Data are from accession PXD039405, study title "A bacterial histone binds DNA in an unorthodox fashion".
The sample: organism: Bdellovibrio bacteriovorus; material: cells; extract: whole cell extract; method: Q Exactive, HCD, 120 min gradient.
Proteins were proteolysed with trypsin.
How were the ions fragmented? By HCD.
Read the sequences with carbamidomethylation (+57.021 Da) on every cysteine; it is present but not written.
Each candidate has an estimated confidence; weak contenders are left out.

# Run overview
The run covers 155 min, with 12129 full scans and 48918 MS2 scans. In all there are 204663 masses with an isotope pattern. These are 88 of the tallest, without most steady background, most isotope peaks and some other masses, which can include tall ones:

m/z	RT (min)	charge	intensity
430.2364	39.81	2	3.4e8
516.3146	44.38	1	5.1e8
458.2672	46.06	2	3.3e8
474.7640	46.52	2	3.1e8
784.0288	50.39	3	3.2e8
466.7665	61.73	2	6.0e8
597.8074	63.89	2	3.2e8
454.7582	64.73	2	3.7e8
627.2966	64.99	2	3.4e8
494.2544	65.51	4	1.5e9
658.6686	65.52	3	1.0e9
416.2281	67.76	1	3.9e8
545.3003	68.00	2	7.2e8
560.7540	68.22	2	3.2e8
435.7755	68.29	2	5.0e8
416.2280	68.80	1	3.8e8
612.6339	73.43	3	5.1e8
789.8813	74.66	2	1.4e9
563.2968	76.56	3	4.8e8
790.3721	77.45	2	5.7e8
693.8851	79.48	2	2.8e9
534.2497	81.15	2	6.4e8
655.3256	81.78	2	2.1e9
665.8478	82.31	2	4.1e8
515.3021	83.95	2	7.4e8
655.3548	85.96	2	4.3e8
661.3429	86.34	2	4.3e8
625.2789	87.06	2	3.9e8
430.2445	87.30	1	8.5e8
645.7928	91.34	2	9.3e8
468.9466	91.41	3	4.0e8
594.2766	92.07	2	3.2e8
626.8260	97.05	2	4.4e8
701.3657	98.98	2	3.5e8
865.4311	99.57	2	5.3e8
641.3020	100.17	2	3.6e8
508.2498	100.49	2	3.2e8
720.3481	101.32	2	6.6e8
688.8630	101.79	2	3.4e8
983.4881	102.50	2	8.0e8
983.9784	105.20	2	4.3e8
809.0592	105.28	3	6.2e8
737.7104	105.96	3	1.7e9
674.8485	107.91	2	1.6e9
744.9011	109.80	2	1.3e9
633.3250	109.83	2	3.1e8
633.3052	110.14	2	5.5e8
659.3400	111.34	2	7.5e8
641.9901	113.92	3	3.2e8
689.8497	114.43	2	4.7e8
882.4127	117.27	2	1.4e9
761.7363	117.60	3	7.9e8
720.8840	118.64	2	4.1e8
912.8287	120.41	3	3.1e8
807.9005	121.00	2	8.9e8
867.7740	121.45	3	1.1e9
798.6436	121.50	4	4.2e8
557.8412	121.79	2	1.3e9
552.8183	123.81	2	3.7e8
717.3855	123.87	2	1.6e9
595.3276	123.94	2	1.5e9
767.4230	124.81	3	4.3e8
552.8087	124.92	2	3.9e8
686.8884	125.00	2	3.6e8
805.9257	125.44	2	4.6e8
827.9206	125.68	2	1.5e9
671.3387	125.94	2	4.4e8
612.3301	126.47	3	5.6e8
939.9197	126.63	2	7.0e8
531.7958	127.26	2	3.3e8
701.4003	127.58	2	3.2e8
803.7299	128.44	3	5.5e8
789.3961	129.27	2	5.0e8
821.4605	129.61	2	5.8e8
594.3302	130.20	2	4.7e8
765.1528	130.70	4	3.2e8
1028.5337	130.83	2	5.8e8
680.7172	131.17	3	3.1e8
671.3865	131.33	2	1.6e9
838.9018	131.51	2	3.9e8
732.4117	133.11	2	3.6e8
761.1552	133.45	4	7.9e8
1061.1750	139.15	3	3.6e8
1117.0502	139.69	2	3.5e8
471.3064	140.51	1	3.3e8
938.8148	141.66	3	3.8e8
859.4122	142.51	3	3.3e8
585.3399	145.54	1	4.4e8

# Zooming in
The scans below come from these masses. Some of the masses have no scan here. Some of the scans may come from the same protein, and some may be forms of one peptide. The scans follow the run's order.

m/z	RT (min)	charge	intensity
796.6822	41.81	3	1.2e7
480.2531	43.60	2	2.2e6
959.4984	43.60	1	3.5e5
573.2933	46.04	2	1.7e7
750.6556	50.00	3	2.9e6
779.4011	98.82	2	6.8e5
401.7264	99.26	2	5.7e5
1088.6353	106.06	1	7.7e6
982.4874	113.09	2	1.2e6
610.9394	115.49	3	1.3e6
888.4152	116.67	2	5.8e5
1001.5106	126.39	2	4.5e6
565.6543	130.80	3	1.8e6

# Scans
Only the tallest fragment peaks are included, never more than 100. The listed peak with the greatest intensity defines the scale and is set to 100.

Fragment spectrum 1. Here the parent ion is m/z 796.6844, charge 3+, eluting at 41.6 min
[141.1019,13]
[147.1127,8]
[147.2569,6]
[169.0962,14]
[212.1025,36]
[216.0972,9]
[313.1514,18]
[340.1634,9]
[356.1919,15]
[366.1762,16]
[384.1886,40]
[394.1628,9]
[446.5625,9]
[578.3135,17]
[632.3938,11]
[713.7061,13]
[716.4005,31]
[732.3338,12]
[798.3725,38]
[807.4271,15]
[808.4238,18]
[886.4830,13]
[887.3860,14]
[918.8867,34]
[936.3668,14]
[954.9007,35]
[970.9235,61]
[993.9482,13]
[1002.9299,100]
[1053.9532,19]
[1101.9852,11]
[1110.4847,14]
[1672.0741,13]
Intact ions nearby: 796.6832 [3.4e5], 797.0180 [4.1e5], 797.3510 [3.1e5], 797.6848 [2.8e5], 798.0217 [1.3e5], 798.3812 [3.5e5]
Best hit: unassigned

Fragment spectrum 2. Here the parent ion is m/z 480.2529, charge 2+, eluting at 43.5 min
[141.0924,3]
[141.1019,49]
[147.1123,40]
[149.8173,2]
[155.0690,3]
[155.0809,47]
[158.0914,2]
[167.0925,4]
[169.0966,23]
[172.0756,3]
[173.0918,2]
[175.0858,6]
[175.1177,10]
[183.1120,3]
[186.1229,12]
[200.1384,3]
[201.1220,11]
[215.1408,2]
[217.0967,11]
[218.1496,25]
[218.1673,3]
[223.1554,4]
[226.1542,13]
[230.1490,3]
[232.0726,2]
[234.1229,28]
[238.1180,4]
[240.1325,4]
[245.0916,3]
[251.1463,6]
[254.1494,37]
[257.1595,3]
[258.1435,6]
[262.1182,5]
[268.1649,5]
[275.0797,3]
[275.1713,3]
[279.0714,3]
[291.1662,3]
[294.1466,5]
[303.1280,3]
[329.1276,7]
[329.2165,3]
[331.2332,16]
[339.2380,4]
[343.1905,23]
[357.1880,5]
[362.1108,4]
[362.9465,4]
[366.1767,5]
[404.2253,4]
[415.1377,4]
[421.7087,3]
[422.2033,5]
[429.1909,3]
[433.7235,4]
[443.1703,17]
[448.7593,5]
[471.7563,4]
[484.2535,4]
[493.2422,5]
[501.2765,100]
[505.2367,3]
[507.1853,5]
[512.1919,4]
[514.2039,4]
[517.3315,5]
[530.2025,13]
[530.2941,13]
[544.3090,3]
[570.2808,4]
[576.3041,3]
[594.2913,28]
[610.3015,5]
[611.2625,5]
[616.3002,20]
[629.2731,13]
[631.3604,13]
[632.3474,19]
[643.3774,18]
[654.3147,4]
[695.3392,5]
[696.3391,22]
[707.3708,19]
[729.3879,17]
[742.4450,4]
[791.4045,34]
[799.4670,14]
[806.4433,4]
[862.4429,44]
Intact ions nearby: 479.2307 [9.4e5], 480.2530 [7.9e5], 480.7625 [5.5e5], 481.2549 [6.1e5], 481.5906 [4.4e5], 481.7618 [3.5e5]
Best hit: PACNSVLAK
Confidence: 99%
From: Uncharacterized protein (Bd2685, Q6MJT3)
Peaks accounted for:
  141.10 a2
  147.11 y1
  169.10 b2
  200.14 y2-H2O
  201.12 y2-NH3
  218.15 y2
  329.13 b3
  331.23 y3
  362.11 internal-CNS
  443.17 b4
  512.19 b5-H2O
  517.33 y5
  530.20 b5
  611.26 b6-H2O
  629.27 b6
  791.40 y7
  862.44 y8

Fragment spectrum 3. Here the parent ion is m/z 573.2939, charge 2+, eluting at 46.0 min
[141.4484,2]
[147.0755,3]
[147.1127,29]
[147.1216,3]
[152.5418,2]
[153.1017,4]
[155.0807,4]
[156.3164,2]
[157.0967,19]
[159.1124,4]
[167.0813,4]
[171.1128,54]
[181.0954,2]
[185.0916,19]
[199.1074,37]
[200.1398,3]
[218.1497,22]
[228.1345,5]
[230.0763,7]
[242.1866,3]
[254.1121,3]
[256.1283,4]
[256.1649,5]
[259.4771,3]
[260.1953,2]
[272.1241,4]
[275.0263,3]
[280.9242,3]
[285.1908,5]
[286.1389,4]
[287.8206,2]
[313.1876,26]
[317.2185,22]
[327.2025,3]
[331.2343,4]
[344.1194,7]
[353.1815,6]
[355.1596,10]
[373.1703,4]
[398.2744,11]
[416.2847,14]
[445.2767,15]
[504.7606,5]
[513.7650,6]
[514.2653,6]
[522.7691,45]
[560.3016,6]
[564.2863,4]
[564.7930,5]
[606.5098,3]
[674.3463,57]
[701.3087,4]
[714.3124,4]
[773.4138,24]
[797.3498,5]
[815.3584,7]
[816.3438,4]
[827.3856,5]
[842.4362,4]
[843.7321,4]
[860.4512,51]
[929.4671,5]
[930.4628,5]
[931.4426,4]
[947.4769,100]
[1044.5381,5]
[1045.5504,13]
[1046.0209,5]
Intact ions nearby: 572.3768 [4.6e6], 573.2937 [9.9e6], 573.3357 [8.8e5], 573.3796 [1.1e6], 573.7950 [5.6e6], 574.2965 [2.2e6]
Best hit: TPSSVNDNLAK
Confidence: 99%
From: Uncharacterized protein (Bd2685, Q6MJT3)
Peaks accounted for:
  147.11 y1
  157.10 internal-PS-CO
  167.08 internal-PS-H2O
  171.11 a2
  181.10 b2-H2O
  185.09 internal-PS
  199.11 b2
  200.14 y2-H2O
  218.15 y2
  228.13 internal-NL
  230.08 internal-ND
  254.11 internal-PSS-H2O
  272.12 internal-PSS
  286.14 b3
  331.23 y3
  344.12 internal-NDN
  355.16 b4-H2O
  373.17 b4
  445.28 y4
  513.77 y10-H2O++
  514.27 y10-H2O++ M+1
  522.77 y10++
  560.30 y5
  564.29 precursor-H2O++
  564.79 precursor-H2O++ M+1
  674.35 y6
  701.31 b7
  773.41 y7
  815.36 b8
  842.44 y8-H2O
  860.45 y8
  929.47 y9-H2O
  947.48 y9
  1044.54 y10

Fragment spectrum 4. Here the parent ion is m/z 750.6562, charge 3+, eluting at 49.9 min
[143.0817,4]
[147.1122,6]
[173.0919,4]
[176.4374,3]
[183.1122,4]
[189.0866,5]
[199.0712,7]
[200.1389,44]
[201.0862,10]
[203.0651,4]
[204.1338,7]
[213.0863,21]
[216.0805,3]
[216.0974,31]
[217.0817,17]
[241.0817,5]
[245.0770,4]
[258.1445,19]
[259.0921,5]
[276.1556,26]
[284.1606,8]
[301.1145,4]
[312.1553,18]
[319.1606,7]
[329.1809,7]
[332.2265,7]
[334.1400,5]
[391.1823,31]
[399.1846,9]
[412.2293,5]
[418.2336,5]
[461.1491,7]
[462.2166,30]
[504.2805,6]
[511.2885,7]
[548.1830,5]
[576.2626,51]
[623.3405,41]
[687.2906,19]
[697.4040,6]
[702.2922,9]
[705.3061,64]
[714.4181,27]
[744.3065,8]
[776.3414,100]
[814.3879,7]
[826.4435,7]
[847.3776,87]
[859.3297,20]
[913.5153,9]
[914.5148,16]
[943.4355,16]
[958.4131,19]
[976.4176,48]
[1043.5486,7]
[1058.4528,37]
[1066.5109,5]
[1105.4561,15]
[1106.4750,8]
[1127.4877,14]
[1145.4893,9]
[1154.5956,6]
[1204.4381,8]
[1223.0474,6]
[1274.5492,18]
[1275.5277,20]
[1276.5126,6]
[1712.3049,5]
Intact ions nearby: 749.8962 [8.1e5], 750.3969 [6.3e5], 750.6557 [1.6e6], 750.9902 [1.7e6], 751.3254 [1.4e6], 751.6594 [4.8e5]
Best hit: AKPDVSSEEDSEEAAENADEK
Confidence: 99%
From: Uncharacterized protein (Bd2685, Q6MJT3)
Peaks accounted for:
  143.08 internal-AA
  147.11 y1
  173.09 internal-EA-CO
  183.11 b2-NH3
  189.09 internal-SE-CO
  199.07 internal-SE-H2O
  200.14 b2
  201.09 internal-EA
  203.07 internal-DS
  213.09 internal-PD
  217.08 internal-SE
  241.08 internal-EE-H2O
  245.08 internal-ED
  258.14 y2-H2O
  259.09 internal-EE
  276.16 y2
  301.11 internal-NAD
  312.16 internal-PDV
  391.18 y3
  399.18 b8-NH3++
  461.15 internal-SEED
  462.22 y4
  511.29 b5
  576.26 y5
  687.29 y6-H2O
  702.29 b13++
  705.31 y6
  776.34 y7
  814.39 b8
  847.38 y8
  943.44 b9
  958.41 y9-H2O
  976.42 y9
  1058.45 b10
  1105.46 y10
  1127.49 b11-H2O
  1145.49 b11
  1274.55 b12

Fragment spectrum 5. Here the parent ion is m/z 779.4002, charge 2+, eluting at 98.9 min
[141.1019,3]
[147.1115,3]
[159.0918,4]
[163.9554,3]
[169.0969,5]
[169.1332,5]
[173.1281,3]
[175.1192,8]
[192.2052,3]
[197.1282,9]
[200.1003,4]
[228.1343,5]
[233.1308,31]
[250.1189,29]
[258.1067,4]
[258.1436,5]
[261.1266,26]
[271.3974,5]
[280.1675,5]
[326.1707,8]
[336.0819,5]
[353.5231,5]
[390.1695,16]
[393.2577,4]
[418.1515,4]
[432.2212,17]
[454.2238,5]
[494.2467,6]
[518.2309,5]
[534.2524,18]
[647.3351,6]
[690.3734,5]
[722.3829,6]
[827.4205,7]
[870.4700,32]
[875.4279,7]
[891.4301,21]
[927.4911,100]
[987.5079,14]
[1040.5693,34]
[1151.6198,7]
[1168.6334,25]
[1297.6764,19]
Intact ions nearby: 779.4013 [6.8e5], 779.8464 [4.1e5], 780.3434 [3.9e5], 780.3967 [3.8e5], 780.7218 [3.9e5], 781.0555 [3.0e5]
Best hit: M[Oxidation]LEQLGPELVQER
Confidence: 50%
Other possibilities: M[Oxidation]IEQLGPELVQER (confidence 50%)
From: tRNA N6-adenosine threonylcarbamoyltransferase (tsaD, Q6MQ48)
Peaks accounted for (best match):
  175.12 y1
  197.13 b2-CH4SO
  228.13 internal-VQ
  233.13 a2
  258.11 internal-EQ
  261.13 b2
  326.17 b3-CH4SO
  390.17 b3
  432.22 y3
  518.23 b4
  870.47 y7
  927.49 y8
  1040.57 y9
  1168.63 y10
  1297.68 y11

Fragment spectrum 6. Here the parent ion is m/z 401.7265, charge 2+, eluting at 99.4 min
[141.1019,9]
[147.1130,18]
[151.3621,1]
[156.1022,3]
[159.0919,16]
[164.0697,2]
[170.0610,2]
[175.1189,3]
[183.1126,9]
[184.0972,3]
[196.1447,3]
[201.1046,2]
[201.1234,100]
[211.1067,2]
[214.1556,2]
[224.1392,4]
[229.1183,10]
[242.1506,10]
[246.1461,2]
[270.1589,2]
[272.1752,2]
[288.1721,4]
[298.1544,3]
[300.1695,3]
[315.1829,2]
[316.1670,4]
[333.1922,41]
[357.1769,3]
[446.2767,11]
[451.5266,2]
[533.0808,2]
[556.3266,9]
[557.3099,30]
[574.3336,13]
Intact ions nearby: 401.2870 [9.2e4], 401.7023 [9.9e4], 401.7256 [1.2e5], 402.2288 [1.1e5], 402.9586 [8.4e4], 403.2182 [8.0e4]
Best hit: LDQLSAR
Confidence: 40%
Other possibilities: none of these (confidence 60%)
From: Peptidoglycan D,D-transpeptidase FtsI (ftsI, P0AD69, Escherichia coli), if the peptide is right
Peaks accounted for:
  175.12 y1
  201.12 a2
  211.11 b2-H2O
  214.16 internal-QL-CO
  229.12 b2
  242.15 internal-QL
  315.18 y3-H2O
  316.17 y3-NH3
  333.19 y3
  357.18 b3
  446.28 y4
  556.33 y5-H2O
  557.31 y5-NH3
  574.33 y5

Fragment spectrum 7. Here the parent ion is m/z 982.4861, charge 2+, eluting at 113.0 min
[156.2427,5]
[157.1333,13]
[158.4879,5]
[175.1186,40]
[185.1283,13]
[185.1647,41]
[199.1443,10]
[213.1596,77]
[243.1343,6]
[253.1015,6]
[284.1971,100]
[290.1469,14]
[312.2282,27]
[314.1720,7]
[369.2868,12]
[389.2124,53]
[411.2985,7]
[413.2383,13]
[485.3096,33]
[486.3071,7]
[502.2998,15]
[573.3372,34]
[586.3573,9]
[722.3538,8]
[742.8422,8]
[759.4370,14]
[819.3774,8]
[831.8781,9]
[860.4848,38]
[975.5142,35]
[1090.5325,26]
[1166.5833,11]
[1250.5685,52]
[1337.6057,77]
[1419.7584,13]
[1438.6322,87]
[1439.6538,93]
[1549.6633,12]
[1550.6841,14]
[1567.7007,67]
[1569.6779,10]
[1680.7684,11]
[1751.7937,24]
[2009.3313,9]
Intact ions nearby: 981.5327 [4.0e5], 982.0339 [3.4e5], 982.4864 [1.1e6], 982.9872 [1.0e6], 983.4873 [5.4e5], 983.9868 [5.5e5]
Best hit: VLAIETSCDDTSVAIVDR
Confidence: 99%
From: tRNA N6-adenosine threonylcarbamoyltransferase (tsaD, Q6MQ48)
Peaks accounted for:
  157.13 internal-LA-CO
  175.12 y1
  185.13 internal-LA
  185.16 a2
  213.16 b2
  243.13 internal-IE
  284.20 b3
  290.15 y2
  314.17 internal-AIE
  389.21 y3
  502.30 y4
  573.34 y5
  759.44 y7
  831.88 y15-H2O++
  860.48 y8
  975.51 y9
  1090.53 y10
  1250.57 y11
  1337.61 y12
  1438.63 y13
  1549.66 y14-H2O
  1550.68 y14-NH3
  1567.70 y14
  1680.77 y15
  1751.79 y16
Further peaks fit a co-eluting peptide: VVLVVNTASQCGFTPQLK, charge 2, m/z 981.03; its peaks: b2 199.14, b3 312.23, b4 411.30, y4 485.31, y5 586.36

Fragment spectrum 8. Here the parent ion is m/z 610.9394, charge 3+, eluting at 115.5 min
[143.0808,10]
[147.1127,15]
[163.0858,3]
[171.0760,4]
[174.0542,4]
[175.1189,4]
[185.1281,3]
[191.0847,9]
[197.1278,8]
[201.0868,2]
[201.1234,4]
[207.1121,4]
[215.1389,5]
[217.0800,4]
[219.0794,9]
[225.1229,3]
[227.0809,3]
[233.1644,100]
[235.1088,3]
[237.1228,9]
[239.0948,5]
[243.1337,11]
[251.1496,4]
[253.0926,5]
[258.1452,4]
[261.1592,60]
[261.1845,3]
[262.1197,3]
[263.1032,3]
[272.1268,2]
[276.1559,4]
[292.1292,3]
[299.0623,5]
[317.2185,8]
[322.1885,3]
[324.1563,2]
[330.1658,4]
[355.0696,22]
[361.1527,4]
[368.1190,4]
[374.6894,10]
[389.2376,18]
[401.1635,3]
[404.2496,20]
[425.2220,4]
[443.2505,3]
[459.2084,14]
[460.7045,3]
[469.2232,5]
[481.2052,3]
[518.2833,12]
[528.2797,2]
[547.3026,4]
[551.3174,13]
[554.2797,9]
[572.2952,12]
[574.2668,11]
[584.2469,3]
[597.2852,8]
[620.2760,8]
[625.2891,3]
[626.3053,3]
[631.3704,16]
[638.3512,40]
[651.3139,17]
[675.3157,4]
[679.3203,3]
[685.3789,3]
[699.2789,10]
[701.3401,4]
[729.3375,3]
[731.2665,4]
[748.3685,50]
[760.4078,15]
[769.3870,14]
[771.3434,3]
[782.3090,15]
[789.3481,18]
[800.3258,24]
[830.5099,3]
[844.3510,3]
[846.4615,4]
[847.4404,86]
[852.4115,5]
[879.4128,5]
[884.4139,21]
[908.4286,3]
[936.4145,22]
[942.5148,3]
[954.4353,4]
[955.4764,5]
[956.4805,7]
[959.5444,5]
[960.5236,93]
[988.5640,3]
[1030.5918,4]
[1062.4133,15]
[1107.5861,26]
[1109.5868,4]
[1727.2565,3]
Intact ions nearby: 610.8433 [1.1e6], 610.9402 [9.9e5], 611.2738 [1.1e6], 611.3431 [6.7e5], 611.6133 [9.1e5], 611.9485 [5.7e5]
Best hit: SMIHDDTFDMSFSGLK
Confidence: 99%
From: tRNA N6-adenosine threonylcarbamoyltransferase (tsaD, Q6MQ48)
Peaks accounted for:
  147.11 y1
  191.08 a2
  219.08 b2
  317.22 y3
  404.25 y4
  469.22 b4
  551.32 y5
  584.25 b5
  638.35 y6
  699.28 b6
  769.39 y7
  782.31 b7-H2O
  800.33 b7
  884.41 y8
  1062.41 b9
Further peaks fit a co-eluting peptide: IFISELELEK, charge 2, m/z 610.84; its peaks: b2 261.16, y2 276.16, y3 389.24, y4 518.28, y6 760.41, y7 847.44, y8 960.52, y9 1107.59

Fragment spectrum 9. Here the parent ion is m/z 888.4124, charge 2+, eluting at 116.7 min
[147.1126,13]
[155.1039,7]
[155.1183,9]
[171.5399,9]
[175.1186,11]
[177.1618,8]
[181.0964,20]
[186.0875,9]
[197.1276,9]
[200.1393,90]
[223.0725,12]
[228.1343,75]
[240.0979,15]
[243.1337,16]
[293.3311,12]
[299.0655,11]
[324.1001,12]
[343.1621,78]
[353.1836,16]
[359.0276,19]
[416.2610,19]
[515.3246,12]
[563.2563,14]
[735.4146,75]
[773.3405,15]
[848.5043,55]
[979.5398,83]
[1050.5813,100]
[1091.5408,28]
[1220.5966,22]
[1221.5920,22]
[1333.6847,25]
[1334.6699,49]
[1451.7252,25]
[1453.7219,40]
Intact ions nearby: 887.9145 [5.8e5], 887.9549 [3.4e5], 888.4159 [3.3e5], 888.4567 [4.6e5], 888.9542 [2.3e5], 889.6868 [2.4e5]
Best hit: YCTDNAAMIGYVGALR picked at isotope +1
Confidence: 85%
Other possibilities: none of these (confidence 15%)
From: tRNA N6-adenosine threonylcarbamoyltransferase (tsaD, Q6MQ48)
Peaks accounted for:
  175.12 y1
  228.13 internal-VGA
  324.10 b2
  416.26 y4
  515.32 y5
  735.41 y7
  848.50 y8
  979.54 y9
  1050.58 y10
  1451.73 y14

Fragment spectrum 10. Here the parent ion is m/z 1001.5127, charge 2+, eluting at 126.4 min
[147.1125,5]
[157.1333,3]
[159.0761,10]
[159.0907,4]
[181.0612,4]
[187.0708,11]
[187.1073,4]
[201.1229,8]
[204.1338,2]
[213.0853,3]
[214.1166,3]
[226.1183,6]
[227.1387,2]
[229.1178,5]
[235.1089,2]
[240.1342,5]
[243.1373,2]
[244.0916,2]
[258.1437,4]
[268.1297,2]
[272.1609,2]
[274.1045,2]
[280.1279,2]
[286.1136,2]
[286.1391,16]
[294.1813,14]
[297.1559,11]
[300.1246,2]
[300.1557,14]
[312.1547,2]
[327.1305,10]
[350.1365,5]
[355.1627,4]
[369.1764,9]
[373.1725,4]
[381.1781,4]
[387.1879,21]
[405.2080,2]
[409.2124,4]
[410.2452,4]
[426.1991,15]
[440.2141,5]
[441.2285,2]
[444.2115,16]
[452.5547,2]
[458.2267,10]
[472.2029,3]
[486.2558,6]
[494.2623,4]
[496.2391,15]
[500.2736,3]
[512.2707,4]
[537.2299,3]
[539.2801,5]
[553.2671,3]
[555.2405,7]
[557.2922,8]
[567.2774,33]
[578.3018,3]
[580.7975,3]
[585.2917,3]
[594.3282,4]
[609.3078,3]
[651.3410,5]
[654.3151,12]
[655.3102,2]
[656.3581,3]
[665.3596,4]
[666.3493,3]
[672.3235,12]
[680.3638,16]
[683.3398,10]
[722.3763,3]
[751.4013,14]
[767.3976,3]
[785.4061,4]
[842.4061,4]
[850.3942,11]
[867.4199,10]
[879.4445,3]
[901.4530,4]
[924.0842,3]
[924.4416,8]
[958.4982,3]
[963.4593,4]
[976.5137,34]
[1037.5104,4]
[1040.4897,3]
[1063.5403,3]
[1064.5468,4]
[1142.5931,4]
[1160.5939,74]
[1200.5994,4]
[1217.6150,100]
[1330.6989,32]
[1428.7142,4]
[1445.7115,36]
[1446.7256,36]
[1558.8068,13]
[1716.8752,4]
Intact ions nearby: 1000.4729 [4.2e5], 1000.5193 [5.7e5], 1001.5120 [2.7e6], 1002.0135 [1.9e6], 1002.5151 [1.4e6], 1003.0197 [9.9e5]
Best hit: GEVSALDLGPSPQALASDFK
Confidence: 99%
From: tRNA N6-adenosine threonylcarbamoyltransferase (tsaD, Q6MQ48)
Peaks accounted for:
  147.11 y1
  159.08 a2
  187.07 b2
  187.11 internal-VS
  201.12 internal-EV-CO
  226.12 internal-PQ
  229.12 internal-EV
  258.14 a3
  268.13 b3-H2O
  272.16 internal-SAL
  274.10 internal-ASD
  286.14 b3
  294.18 y2
  297.16 internal-PQA
  300.16 internal-ALD
  350.14 internal-SDF
  355.16 b4-H2O
  373.17 b4
  387.19 internal-EVSA
  409.21 y3
  426.20 b5-H2O
  444.21 b5
  496.24 y4
  539.28 b6-H2O
  557.29 b6
  567.28 y5
  580.80 y11++
  594.33 internal-PSPQAL
  609.31 y12++
  654.32 b7-H2O
  672.32 b7
  680.36 y6
  751.40 y7
  767.40 b8-H2O
  785.41 b8
  879.44 y8
  958.50 y9-H2O
  976.51 y9
  1063.54 y10
  1064.55 y10 M+1
  1142.59 y11-H2O
  1160.59 y11
  1200.60 y12-NH3
  1217.62 y12
  1330.70 y13
  1428.71 y14-NH3
  1445.71 y14
  1446.73 y14 M+1
  1558.81 y15
  1716.88 y17

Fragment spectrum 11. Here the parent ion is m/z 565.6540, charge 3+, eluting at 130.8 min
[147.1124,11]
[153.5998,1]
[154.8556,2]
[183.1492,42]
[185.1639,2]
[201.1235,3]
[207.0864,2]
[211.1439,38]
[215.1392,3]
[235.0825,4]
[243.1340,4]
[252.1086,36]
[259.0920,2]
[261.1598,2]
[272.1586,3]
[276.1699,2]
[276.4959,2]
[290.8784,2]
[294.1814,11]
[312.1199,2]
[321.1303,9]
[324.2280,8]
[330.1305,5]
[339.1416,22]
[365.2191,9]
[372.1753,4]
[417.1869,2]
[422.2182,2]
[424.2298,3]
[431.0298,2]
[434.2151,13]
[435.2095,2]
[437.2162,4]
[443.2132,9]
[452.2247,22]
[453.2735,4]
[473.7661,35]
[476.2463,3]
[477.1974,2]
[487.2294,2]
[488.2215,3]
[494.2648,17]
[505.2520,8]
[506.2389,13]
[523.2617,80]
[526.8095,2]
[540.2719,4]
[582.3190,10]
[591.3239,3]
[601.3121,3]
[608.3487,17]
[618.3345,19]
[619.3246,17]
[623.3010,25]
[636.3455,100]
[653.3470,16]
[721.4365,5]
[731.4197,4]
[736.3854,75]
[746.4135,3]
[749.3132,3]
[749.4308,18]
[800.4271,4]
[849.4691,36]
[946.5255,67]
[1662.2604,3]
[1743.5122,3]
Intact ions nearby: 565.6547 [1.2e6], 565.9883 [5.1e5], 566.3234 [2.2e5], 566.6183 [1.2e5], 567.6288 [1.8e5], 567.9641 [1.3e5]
Best hit: NHSIALIPLIEEAFK
Confidence: 99%
From: tRNA N6-adenosine threonylcarbamoyltransferase (tsaD, Q6MQ48)
Peaks accounted for:
  147.11 y1
  183.15 internal-IP-CO
  201.12 internal-SI
  211.14 internal-IP
  215.14 internal-IE-CO
  235.08 b2-NH3
  243.13 internal-IE
  252.11 b2
  259.09 internal-EE
  272.16 internal-SIA
  276.17 y2-H2O
  294.18 y2
  312.12 internal-EEA-H2O
  321.13 b3-H2O
  324.23 internal-LIP
  330.13 internal-EEA
  339.14 b3
  365.22 y3
  372.18 internal-IEE
  424.23 a4
  434.22 b4-H2O
  443.21 internal-IEEA
  452.22 b4
  453.27 internal-PLIE
  473.77 y8++
  476.25 y4-H2O
  477.20 internal-EEAF
  494.26 y4
  505.25 b5-H2O
  506.24 b5-NH3
  523.26 b5
  608.35 a6
  618.33 b6-H2O
  619.32 b6-NH3
  623.30 y5
  636.35 b6
  653.35 internal-PLIEEA
  721.44 a7
  731.42 b7-H2O
  736.39 y6
  749.43 b7
  849.47 y7
  946.53 y8

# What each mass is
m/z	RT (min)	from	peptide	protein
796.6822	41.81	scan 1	no label	-
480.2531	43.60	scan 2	PACNSVLAK	Uncharacterized protein (Q6MJT3)
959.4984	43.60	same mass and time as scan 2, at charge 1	PACNSVLAK	Uncharacterized protein (Q6MJT3)
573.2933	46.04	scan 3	TPSSVNDNLAK	Uncharacterized protein (Q6MJT3)
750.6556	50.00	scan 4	AKPDVSSEEDSEEAAENADEK	Uncharacterized protein (Q6MJT3)
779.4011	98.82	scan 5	M[Oxidation]LEQLGPELVQER (I or L uncertain)	tsaD
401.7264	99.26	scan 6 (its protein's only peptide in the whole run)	LDQLSAR (only a guess)	ftsI, if the peptide is right (rests on one peptide)
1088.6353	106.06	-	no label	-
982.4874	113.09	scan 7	VLAIETSCDDTSVAIVDR	tsaD
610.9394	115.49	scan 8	SMIHDDTFDMSFSGLK	tsaD
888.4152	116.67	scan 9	YCTDNAAMIGYVGALR picked at isotope +1	tsaD
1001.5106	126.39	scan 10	GEVSALDLGPSPQALASDFK	tsaD
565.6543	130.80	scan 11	NHSIALIPLIEEAFK	tsaD

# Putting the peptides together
- Scans 2, 3 and 4: 3 peptides of Uncharacterized protein (Bd2685, Q6MJT3). These scans cover residues 99-139 of its 152 residues.
- Scans 5, 7, 8, 9, 10 and 11: 6 peptides of tRNA N6-adenosine threonylcarbamoyltransferase (tsaD, Q6MQ48). These scans cover residues 5-22, 52-66, 208-223, 229-241, 307-322 and 326-345 of its 345 residues.